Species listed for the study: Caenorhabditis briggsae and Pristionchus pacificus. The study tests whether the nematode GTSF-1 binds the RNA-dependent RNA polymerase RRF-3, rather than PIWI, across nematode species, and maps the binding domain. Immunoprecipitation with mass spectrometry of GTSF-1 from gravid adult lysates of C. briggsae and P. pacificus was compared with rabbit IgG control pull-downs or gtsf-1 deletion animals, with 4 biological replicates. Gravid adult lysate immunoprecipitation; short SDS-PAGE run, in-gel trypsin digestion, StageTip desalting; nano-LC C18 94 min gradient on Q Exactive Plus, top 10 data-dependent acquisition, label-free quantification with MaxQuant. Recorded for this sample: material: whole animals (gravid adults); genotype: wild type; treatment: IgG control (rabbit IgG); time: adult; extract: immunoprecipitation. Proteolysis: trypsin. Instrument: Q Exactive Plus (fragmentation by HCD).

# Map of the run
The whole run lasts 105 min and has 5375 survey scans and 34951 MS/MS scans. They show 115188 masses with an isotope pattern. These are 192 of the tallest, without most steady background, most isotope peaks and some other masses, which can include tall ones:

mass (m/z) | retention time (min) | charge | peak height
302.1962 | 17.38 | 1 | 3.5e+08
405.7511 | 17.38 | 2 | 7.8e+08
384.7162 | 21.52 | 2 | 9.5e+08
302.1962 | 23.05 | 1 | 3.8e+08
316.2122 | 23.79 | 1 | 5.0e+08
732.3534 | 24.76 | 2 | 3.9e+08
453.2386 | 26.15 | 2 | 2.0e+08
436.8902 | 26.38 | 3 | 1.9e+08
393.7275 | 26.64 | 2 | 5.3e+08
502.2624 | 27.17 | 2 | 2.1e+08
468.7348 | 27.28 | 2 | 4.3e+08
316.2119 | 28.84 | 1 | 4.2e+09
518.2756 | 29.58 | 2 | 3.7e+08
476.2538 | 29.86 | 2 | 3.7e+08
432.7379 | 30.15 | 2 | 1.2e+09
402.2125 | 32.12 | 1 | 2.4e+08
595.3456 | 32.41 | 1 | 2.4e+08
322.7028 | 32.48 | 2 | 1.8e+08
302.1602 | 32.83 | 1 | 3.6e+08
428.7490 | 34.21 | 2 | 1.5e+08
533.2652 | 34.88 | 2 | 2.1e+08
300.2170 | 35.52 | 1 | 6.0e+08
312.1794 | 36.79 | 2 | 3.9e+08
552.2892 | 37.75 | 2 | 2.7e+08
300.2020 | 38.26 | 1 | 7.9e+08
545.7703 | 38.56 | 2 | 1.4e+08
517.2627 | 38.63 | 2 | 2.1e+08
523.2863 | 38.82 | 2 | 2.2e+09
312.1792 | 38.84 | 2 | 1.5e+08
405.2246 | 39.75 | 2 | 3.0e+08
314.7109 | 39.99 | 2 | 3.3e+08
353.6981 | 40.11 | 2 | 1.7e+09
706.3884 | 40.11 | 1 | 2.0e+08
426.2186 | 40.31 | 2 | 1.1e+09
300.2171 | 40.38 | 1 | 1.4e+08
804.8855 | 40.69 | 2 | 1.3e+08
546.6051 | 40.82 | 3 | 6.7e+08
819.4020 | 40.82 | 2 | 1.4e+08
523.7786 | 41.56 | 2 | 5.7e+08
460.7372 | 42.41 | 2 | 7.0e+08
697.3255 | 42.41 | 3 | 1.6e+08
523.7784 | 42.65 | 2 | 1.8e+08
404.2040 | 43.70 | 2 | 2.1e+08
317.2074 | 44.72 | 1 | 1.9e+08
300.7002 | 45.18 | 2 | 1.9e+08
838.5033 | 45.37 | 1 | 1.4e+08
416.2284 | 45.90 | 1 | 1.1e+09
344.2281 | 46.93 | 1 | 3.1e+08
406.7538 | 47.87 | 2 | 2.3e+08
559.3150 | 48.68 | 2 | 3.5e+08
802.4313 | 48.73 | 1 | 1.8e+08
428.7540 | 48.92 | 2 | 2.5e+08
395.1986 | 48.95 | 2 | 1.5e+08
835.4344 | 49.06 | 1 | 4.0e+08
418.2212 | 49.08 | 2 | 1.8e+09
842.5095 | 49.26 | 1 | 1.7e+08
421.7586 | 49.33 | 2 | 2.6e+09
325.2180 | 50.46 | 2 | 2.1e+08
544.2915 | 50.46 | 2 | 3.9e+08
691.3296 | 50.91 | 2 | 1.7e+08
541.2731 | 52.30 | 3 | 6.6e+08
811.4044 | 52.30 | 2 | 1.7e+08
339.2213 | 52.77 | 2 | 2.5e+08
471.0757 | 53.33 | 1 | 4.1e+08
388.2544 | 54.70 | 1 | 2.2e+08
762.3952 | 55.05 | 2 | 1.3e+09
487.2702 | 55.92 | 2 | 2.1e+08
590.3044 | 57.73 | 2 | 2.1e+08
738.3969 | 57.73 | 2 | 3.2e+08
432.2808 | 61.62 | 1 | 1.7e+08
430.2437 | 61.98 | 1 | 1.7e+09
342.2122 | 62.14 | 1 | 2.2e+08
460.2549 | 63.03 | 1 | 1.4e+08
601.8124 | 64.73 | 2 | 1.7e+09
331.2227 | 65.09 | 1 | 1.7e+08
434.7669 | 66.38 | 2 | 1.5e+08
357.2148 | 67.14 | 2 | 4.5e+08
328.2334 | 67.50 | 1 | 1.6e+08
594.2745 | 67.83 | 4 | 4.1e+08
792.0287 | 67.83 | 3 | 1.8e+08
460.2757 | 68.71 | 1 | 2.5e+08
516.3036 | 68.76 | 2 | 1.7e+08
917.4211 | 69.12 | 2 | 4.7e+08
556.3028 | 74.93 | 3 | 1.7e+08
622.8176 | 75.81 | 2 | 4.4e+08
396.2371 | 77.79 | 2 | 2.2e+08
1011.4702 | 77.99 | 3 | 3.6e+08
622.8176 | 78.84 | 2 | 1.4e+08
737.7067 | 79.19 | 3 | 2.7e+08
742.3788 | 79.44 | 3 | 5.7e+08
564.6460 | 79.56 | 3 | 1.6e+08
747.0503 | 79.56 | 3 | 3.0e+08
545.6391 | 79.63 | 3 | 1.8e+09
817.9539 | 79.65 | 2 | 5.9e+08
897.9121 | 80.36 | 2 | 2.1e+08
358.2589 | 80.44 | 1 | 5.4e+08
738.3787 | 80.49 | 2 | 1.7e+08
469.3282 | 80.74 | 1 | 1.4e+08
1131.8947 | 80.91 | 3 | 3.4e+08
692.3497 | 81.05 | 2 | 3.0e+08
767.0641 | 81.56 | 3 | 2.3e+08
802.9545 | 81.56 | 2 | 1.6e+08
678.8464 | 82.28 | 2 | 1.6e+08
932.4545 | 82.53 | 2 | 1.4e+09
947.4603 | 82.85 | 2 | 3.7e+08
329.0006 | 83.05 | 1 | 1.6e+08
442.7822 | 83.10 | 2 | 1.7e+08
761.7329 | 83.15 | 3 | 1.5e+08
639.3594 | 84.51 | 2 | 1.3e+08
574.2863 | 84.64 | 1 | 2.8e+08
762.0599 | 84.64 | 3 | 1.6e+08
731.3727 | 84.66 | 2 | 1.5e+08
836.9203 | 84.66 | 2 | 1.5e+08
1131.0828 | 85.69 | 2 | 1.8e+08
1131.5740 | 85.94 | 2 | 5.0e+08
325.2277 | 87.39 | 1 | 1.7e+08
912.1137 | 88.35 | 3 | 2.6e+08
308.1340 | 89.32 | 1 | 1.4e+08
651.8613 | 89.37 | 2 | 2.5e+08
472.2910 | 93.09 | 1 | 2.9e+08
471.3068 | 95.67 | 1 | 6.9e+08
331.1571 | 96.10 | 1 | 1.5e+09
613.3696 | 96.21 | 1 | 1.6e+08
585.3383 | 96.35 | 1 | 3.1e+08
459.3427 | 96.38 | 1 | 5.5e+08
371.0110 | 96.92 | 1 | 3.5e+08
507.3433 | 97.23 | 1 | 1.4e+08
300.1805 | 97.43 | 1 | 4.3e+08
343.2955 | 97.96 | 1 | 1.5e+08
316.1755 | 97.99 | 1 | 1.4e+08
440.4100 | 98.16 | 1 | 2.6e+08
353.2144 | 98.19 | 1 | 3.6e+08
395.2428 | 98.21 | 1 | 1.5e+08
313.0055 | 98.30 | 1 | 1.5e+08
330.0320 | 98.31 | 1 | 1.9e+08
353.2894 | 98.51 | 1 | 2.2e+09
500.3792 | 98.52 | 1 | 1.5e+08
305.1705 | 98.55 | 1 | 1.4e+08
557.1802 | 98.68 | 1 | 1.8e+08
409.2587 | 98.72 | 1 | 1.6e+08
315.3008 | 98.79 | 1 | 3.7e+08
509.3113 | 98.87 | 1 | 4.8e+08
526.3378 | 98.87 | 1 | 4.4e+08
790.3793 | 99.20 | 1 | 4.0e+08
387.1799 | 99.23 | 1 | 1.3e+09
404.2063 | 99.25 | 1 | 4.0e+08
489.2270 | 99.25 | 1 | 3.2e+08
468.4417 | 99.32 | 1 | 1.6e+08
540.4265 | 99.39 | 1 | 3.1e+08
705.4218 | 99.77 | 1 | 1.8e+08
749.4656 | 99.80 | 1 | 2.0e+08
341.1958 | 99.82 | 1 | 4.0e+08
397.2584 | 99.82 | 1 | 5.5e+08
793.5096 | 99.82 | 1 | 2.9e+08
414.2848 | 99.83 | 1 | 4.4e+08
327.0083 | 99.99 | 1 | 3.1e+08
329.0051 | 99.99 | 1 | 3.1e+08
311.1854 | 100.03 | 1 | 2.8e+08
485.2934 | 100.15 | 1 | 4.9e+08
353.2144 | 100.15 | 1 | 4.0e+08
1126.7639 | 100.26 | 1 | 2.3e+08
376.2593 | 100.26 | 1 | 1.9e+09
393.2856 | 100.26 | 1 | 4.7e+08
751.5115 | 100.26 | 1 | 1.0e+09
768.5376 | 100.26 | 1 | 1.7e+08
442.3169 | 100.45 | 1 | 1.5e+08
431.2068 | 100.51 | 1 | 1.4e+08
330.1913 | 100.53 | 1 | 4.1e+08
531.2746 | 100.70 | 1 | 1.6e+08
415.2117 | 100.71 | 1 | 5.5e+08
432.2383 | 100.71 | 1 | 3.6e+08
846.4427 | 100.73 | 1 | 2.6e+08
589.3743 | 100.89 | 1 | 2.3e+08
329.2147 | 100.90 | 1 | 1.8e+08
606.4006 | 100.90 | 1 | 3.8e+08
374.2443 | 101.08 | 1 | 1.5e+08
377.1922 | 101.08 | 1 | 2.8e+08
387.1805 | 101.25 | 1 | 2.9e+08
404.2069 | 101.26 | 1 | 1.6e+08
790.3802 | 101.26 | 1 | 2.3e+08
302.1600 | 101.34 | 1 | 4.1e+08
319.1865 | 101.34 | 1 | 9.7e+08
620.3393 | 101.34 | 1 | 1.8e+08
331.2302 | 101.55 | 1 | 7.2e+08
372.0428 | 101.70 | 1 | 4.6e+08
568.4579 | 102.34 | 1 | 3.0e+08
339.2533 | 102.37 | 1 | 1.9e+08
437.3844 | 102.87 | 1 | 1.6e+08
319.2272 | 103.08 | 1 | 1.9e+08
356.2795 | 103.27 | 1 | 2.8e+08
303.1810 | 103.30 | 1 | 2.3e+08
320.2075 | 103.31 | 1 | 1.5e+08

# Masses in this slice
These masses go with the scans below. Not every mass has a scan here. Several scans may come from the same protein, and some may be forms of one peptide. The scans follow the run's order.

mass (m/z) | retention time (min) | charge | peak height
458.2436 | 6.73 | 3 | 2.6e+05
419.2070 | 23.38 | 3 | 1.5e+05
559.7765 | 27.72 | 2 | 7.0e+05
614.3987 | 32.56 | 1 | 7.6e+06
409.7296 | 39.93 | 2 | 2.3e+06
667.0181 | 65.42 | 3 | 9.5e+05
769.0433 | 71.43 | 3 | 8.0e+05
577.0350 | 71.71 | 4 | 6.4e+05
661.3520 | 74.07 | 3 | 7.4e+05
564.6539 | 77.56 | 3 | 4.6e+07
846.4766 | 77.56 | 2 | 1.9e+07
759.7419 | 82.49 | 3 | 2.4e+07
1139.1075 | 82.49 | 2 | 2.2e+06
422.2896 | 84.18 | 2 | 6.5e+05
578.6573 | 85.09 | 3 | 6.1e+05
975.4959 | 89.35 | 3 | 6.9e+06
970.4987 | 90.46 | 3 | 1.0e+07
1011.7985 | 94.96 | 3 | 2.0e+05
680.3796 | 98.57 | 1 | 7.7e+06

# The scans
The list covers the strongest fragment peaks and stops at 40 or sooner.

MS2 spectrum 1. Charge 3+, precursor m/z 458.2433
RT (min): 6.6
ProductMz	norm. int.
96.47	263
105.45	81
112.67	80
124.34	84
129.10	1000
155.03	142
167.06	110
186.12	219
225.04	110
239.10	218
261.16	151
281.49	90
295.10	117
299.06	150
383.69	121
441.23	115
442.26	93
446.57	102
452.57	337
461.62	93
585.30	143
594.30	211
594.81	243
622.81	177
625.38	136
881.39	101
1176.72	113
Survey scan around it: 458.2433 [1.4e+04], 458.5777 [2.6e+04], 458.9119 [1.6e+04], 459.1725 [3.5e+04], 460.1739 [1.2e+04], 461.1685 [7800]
Leading candidate: no confident match

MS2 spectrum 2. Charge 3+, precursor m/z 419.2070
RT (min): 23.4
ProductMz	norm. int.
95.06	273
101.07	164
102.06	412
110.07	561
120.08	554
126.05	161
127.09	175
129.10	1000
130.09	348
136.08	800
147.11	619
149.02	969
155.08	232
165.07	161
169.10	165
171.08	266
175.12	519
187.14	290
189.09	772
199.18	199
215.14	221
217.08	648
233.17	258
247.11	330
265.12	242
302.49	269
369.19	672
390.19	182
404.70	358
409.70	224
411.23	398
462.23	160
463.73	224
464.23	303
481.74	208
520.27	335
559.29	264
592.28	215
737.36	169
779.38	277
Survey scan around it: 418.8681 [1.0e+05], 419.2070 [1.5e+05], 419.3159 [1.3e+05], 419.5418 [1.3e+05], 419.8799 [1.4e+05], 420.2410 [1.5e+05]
Leading candidate: SELFTEQHHK
Confidence: 0.70
Assignments:
mz,ion
147.11,y1+
779.38,y6+
390.19,y6++
463.73,y7++
520.27,y8++
217.08,b2+
129.10,y1-H2O+
130.09,y1-NH3+
189.09,a2+
101.07,Imm-Q
102.06,Imm-E
110.07,Imm-H
120.08,Imm-F

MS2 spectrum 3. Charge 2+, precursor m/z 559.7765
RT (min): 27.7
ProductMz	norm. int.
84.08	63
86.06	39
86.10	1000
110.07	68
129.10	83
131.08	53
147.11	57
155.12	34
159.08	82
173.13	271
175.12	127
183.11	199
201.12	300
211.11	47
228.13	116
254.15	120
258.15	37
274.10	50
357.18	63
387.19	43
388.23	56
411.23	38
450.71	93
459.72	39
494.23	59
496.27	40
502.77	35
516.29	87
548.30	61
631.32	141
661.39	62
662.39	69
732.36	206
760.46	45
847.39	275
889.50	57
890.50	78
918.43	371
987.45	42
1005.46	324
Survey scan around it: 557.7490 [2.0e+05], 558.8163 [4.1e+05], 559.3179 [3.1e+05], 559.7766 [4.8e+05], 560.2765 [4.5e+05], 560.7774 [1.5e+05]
Leading candidate: LSADTDQNVR
Confidence: 0.99
Assignments:
mz,ion
175.12,y1+
388.23,y3+
516.29,y4+
631.32,y5+
732.36,y6+
847.39,y7+
918.43,y8+
459.72,y8++
1005.46,y9+
201.12,b2+
387.19,b4+
450.71,y8-H2O++
987.45,y9-H2O+
494.23,y9-H2O++
183.11,b2-H2O+
254.15,b3-H2O+
173.13,a2+
131.08,int SA-CO
159.08,int SA
274.10,int SAD
86.10,Imm-L/I
Likely interfering peptide: LNEVISEGKK [z=2] - y1+ 147.11, b2+ 228.13, b3+ 357.18, y5+ 548.30, y6+ 661.39, y7+ 760.46, y8+ 889.50

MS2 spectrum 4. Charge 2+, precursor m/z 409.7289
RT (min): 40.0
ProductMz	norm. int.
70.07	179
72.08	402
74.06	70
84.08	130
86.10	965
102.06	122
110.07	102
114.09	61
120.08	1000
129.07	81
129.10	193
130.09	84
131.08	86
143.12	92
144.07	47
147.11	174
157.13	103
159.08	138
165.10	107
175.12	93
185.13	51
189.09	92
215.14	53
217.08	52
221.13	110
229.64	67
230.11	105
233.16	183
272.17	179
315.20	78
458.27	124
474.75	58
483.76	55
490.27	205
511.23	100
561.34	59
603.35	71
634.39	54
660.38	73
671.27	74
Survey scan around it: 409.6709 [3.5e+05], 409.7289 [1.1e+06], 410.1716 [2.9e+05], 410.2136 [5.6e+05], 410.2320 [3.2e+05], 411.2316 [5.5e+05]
Leading candidate: SAAVFAPR
Confidence: 0.75
Assignments:
mz,ion
175.12,y1+
272.17,y2+
660.38,y6+
159.08,b2+
230.11,b3+
131.08,a2+
70.07,Imm-P
72.08,Imm-V
120.08,Imm-F

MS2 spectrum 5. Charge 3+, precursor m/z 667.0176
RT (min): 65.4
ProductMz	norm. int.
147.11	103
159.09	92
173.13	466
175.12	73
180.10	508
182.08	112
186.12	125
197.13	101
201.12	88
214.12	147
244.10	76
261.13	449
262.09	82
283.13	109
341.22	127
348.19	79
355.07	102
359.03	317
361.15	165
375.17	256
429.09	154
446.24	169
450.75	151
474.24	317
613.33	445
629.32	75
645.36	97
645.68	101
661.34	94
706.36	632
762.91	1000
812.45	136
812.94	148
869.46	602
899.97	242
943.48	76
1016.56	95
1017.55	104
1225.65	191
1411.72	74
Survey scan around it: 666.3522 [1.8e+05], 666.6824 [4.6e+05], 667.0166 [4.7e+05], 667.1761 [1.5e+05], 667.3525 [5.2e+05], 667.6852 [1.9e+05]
Leading candidate: IM(ox)NVIGEPIDERGPINSK via the M+1 peak
Confidence: 0.90
Assignments:
mz,ion
147.11,y1+
348.19,y3+
450.75,y8++
1225.65,y11+
613.33,y11++
1411.72,y13+
706.36,y13++
762.91,y14++
812.45,y15++
869.46,y16++
261.13,b2+
375.17,b3+
474.24,b4+
197.13,b2-CH4SO+
446.24,a4+
186.12,int NV-CO
214.12,int NV
262.09,int M(ox)N
361.15,int M(ox)NV

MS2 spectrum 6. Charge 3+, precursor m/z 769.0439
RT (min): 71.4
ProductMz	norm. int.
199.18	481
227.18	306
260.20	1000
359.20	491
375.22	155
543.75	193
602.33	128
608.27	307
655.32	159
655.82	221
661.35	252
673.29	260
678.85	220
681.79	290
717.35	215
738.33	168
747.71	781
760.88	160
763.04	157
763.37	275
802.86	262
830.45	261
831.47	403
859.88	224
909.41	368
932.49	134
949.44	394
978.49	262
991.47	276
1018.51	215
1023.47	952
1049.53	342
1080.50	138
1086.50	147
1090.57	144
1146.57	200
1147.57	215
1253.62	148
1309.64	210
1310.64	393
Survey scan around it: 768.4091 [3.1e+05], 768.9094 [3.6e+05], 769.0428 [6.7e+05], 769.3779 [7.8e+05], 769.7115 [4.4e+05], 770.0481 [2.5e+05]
Leading candidate: TREGNDLYHEM(ox)IEGGVIDLK
Confidence: 0.99
Assignments:
mz,ion
260.20,y2+
375.22,y3+
1090.57,y10+
678.85,y12++
673.29,b6+
949.44,b8+
1086.50,b9+
543.75,b9++
608.27,b10++
681.79,b11++
738.33,b12++
802.86,b13++
859.88,b15++
909.41,b16++
1023.47,b18++
359.20,a3+
747.71,p-CH4SO+++
763.04,p-H2O+++
763.37,p-NH3+++

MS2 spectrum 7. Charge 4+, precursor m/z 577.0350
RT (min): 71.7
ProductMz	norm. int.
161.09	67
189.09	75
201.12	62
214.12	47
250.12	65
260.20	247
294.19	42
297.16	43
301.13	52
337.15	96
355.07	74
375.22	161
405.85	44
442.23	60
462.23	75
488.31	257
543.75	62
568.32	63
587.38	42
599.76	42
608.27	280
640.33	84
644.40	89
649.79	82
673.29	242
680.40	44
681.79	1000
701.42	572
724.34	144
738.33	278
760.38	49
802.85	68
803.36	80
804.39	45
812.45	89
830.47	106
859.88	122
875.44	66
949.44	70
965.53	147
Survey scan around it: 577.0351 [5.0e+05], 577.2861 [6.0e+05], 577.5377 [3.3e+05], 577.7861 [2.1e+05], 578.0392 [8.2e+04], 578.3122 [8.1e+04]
Same neutral mass as scan 6, in a different charge state and at about the same time. Shared peaks include scan 6's b9++, b10++, b11++, b12++, b13++, b15++, y2+ and y3+.
Leading candidate: TREGNDLYHEM(ox)IEGGVIDLK
Confidence: 0.99
Assignments:
mz,ion
260.20,y2+
375.22,y3+
488.31,y4+
587.38,y5+
294.19,y5++
644.40,y6+
701.42,y7+
830.47,y8+
760.38,y13++
673.29,b6+
337.15,b6++
949.44,b8+
543.75,b9++
608.27,b10++
405.85,b10+++
681.79,b11++
738.33,b12++
802.85,b13++
859.88,b15++
812.45,y8-H2O+
599.76,b10-NH3++
214.12,int GGV
301.13,int YH
803.36,b13++ 13C

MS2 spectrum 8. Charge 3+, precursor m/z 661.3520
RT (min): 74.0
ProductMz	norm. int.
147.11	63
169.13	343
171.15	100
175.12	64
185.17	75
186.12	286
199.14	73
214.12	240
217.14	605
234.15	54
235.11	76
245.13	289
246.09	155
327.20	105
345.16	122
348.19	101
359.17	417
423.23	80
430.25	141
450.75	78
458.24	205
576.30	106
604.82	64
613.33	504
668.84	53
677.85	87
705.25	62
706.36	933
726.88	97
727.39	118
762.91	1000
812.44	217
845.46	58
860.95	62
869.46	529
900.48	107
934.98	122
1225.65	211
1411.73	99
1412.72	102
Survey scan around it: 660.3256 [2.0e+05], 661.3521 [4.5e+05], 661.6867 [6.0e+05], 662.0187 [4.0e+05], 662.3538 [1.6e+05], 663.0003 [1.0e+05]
Leading candidate: IMNVIGEPIDERGPINSK
Confidence: 0.99
Assignments:
mz,ion
147.11,y1+
234.15,y2+
348.19,y3+
900.48,y8+
450.75,y8++
1225.65,y11+
613.33,y11++
677.85,y12++
706.36,y13++
762.91,y14++
812.44,y15++
869.46,y16++
934.98,y17++
245.13,b2+
359.17,b3+
458.24,b4+
604.82,y11-NH3++
668.84,y12-H2O++
860.95,y16-NH3++
217.14,a2+
430.25,a4+
186.12,int NV-CO
214.12,int NV
246.09,int MN
327.20,int NVI
345.16,int MNV

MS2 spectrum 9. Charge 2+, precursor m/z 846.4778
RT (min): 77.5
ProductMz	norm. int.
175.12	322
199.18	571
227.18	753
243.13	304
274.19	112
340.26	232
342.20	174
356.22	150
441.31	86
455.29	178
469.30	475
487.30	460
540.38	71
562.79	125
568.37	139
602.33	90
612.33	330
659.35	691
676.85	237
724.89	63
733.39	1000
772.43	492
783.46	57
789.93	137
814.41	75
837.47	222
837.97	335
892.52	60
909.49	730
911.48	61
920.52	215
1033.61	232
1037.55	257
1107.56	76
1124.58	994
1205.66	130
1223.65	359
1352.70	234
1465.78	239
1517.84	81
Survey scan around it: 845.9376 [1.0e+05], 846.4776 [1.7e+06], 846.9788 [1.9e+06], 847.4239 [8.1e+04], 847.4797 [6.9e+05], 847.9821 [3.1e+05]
Leading candidate: LILEVSQHLGDNVVR
Confidence: 0.99
Assignments:
mz,ion
175.12,y1+
274.19,y2+
487.30,y4+
602.33,y5+
659.35,y6+
772.43,y7+
909.49,y8+
1037.55,y9+
1124.58,y10+
562.79,y10++
1223.65,y11+
612.33,y11++
1352.70,y12+
676.85,y12++
1465.78,y13+
733.39,y13++
789.93,y14++
227.18,b2+
340.26,b3+
469.30,b4+
568.37,b5+
783.46,b7+
920.52,b8+
1033.61,b9+
1205.66,b11+
1517.84,b14+
1107.56,y10-NH3+
199.18,a2+
441.31,a4+
540.38,a5+
892.52,a8+
837.47,p-H2O++
837.97,p-NH3++
243.13,int LE
342.20,int LEV
356.22,int ILE

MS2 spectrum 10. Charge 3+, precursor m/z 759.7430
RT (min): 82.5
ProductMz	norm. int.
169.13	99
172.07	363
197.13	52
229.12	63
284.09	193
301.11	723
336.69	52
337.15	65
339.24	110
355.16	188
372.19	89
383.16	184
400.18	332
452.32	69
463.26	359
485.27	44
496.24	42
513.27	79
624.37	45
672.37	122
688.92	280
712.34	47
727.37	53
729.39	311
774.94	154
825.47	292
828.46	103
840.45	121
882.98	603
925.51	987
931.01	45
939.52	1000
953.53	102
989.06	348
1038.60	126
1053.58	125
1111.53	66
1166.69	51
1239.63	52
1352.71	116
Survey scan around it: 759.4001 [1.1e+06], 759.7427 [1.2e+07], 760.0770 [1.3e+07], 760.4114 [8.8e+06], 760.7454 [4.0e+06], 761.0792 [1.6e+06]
Leading candidate: GNEVIDTGDPIKIPVGPETLGR
Confidence: 0.99
Assignments:
mz,ion
672.37,y6+
336.69,y6++
729.39,y7+
828.46,y8+
925.51,y9+
463.26,y9++
1038.60,y10+
1166.69,y11+
688.92,y13++
774.94,y15++
825.47,y16++
882.98,y17++
939.52,y18++
989.06,y19++
1053.58,y20++
172.07,b2+
301.11,b3+
400.18,b4+
513.27,b5+
1111.53,b11+
1239.63,b12+
1352.71,b13+
931.01,y18-NH3++
284.09,b3-NH3+
383.16,b4-NH3+
496.24,b5-NH3+
372.19,a4+
485.27,a5+
169.13,int PV-CO
197.13,int PV
229.12,int EV
339.24,int PIK
452.32,int PIKI

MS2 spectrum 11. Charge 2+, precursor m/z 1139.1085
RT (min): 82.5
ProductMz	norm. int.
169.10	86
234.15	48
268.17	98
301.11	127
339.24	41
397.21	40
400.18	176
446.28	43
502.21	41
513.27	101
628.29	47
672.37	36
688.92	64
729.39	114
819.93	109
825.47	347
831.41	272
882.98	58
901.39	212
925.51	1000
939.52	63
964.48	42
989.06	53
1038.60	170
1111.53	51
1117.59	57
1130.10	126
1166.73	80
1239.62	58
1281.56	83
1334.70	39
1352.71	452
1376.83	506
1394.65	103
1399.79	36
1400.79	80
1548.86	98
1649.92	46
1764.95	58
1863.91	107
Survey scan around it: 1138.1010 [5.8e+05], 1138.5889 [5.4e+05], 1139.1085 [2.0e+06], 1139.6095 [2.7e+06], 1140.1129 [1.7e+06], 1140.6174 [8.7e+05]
Same neutral mass as scan 10, at another charge and at about the same time. The peaks in common include scan 10's y7+, y9+, y10+, y13++, y16++, y17++, y18++ and y19++.
Leading candidate: GNEVIDTGDPIKIPVGPETLGR
Confidence: 0.99
Assignments:
mz,ion
446.28,y4+
672.37,y6+
729.39,y7+
925.51,y9+
1038.60,y10+
1376.83,y13+
688.92,y13++
1649.92,y16+
825.47,y16++
1764.95,y17+
882.98,y17++
939.52,y18++
989.06,y19++
301.11,b3+
400.18,b4+
513.27,b5+
628.29,b6+
901.39,b9+
1111.53,b11+
1239.62,b12+
1352.71,b13+
1334.70,b13-H2O+
1130.10,p-H2O++
339.24,int PIK

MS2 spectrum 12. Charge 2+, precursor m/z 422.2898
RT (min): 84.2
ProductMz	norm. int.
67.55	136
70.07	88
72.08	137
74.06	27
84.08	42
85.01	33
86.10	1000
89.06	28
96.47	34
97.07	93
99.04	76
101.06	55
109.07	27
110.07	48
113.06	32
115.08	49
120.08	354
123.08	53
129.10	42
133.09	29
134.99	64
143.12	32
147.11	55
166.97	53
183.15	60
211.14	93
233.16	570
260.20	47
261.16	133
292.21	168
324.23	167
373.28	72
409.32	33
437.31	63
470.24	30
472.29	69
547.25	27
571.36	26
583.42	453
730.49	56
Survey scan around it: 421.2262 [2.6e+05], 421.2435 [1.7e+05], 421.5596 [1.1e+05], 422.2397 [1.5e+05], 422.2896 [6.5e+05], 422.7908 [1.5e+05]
Leading candidate: IFPILLK
Confidence: 0.70
Assignments:
mz,ion
147.11,y1+
260.20,y2+
373.28,y3+
583.42,y5+
292.21,y5++
730.49,y6+
261.16,b2+
129.10,y1-H2O+
233.16,a2+
183.15,int PI-CO
211.14,int PI
324.23,int PIL
437.31,int PILL
70.07,Imm-P
84.08,Imm-K-NH3
86.10,Imm-L/I
120.08,Imm-F

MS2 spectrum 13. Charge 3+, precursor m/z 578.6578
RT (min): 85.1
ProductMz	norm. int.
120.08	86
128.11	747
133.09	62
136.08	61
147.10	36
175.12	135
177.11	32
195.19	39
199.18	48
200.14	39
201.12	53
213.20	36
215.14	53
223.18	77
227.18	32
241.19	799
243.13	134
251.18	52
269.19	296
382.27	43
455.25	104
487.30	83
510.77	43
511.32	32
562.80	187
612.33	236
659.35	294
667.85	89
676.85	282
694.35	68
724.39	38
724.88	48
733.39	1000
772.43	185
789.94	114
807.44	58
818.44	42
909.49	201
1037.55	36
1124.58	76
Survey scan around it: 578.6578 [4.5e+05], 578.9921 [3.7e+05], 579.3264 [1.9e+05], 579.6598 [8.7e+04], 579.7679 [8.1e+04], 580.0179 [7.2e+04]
Relative to scan 9, this peptide measures about 42.01 Da heavier. Shared peaks include scan 9's y8+, y9+, y10+, y10++, y11++, y12++, y13++ and y14++. Moved by the same mass: that scan's b2+ to 269.19, b3+ to 382.27, b4+ to 511.32.
Leading candidate: (ac)-LILEVSQHLGDNVVR
Confidence: 0.80
Assignments:
mz,ion
175.12,y1+
487.30,y4+
659.35,y6+
772.43,y7+
909.49,y8+
455.25,y8++
1037.55,y9+
1124.58,y10+
562.80,y10++
612.33,y11++
676.85,y12++
733.39,y13++
789.94,y14++
269.19,b2+
382.27,b3+
511.32,b4+
667.85,y12-H2O++
724.39,y13-H2O++
724.88,y13-NH3++
251.18,b2-H2O+
128.11,a1+
241.19,a2+
199.18,int IL-CO
215.14,int LE-CO
227.18,int IL
243.13,int LE

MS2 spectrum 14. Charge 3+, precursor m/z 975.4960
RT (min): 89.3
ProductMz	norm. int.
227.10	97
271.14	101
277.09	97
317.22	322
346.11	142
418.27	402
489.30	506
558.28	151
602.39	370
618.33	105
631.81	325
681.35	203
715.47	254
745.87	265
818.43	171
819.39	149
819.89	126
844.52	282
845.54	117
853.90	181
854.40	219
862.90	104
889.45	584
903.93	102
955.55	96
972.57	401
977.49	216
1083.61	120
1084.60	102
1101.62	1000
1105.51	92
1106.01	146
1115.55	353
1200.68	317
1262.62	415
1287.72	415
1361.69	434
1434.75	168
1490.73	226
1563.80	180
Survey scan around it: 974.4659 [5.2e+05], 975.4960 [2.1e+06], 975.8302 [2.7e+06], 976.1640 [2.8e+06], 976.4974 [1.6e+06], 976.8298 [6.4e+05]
Leading candidate: AQAPIHAEAPEFVEM(ox)SVEQEILATGIK
Confidence: 0.99
Assignments:
mz,ion
317.22,y3+
418.27,y4+
489.30,y5+
602.39,y6+
715.47,y7+
844.52,y8+
972.57,y9+
1101.62,y10+
1200.68,y11+
1287.72,y12+
1434.75,y13+
1563.80,y14+
271.14,b3+
889.45,b9+
1115.55,b11+
558.28,b11++
1262.62,b12+
631.81,b12++
1361.69,b13+
681.35,b13++
1490.73,b14+
745.87,b14++
819.39,b15++
862.90,b16++
1105.51,b20++
955.55,y9-NH3+
1083.61,y10-H2O+
853.90,b16-H2O++
854.40,b16-NH3++
227.10,int PE
277.09,int EM(ox)
1106.01,b20++ 13C

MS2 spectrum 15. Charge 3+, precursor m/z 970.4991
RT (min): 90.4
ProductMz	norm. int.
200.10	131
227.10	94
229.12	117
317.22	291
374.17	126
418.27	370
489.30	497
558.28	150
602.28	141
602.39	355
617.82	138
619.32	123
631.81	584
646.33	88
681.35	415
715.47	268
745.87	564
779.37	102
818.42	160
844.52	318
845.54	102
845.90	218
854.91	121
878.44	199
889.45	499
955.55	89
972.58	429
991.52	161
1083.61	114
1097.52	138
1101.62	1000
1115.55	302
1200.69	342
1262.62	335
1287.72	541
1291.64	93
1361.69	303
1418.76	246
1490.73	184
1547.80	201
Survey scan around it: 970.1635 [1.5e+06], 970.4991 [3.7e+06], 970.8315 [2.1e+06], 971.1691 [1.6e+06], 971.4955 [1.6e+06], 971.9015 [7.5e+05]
Leading candidate: AQAPIHAEAPEFVEMSVEQEILATGIK via the M+1 peak
Confidence: 0.99
Assignments:
mz,ion
317.22,y3+
418.27,y4+
489.30,y5+
602.39,y6+
715.47,y7+
844.52,y8+
972.58,y9+
1101.62,y10+
1200.69,y11+
1287.72,y12+
1418.76,y13+
1547.80,y14+
200.10,b2+
818.42,b8+
889.45,b9+
1115.55,b11+
558.28,b11++
1262.62,b12+
631.81,b12++
1361.69,b13+
681.35,b13++
1490.73,b14+
745.87,b14++
854.91,b16++
1097.52,b20++
955.55,y9-NH3+
1083.61,y10-H2O+
845.90,b16-H2O++
227.10,int PE
229.12,int VE
374.17,int PEF
602.28,int PEFVE
619.32,int PIHAEA

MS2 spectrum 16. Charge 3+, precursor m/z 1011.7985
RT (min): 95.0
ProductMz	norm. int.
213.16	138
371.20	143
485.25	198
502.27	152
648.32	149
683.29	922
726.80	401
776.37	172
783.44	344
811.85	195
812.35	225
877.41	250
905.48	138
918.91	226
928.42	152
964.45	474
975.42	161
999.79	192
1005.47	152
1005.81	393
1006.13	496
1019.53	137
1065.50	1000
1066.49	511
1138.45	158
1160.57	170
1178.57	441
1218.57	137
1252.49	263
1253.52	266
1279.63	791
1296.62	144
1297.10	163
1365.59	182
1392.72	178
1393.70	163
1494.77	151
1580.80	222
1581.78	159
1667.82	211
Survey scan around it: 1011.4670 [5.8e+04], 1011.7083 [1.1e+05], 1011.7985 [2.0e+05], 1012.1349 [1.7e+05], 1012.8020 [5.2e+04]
Leading candidate: no confident match

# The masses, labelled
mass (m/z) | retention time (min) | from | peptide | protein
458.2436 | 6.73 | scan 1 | unlabelled | -
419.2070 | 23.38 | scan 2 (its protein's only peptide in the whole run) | SELFTEQHHK (uncertain) | VWFA domain-containing protein (A0A8R1YTQ5), if the peptide is right (rests on one peptide)
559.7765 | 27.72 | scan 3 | LSADTDQNVR | Protein VAC14 homolog (A0A2A6BKV2)
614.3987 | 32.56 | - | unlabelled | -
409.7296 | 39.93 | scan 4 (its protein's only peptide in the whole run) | SAAVFAPR (uncertain) | Collagen (A0A454XQX4), if the peptide is right (rests on one peptide)
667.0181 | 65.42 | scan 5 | IM(ox)NVIGEPIDERGPINSK via the M+1 peak | ATP synthase subunit beta (A0A454Y6G0)
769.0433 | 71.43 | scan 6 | TREGNDLYHEM(ox)IEGGVIDLK | ATP synthase subunit beta (A0A454Y6G0)
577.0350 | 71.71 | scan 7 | TREGNDLYHEM(ox)IEGGVIDLK | ATP synthase subunit beta (A0A454Y6G0)
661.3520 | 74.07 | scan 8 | IMNVIGEPIDERGPINSK | ATP synthase subunit beta (A0A454Y6G0)
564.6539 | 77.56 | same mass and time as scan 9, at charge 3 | LILEVSQHLGDNVVR | ATP synthase subunit beta (A0A454Y6G0)
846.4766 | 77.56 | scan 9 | LILEVSQHLGDNVVR | ATP synthase subunit beta (A0A454Y6G0)
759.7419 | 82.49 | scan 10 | GNEVIDTGDPIKIPVGPETLGR | ATP synthase subunit beta (A0A454Y6G0)
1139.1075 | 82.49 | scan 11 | GNEVIDTGDPIKIPVGPETLGR | ATP synthase subunit beta (A0A454Y6G0)
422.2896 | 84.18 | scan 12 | IFPILLK (uncertain) | Protein VAC14 homolog (A0A2A6BKV2), if the peptide is right
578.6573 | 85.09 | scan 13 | (ac)-LILEVSQHLGDNVVR (uncertain) | ATP synthase subunit beta (A0A454Y6G0), if the peptide is right
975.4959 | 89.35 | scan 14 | AQAPIHAEAPEFVEM(ox)SVEQEILATGIK | ATP synthase subunit beta (A0A454Y6G0)
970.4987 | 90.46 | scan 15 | AQAPIHAEAPEFVEMSVEQEILATGIK via the M+1 peak | ATP synthase subunit beta (A0A454Y6G0)
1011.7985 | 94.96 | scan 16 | unlabelled | -
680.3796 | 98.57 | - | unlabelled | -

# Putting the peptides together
- Scans 5, 6, 7, 8, 9, 10, 11, 14 and 15: 5 peptides of ATP synthase subunit beta (WBGene00272447, A0A454Y6G0, Pristionchus pacificus). These scans cover residues 104-118, 131-197 and 249-268 of its 537 residues. Scan 13 may belong here too.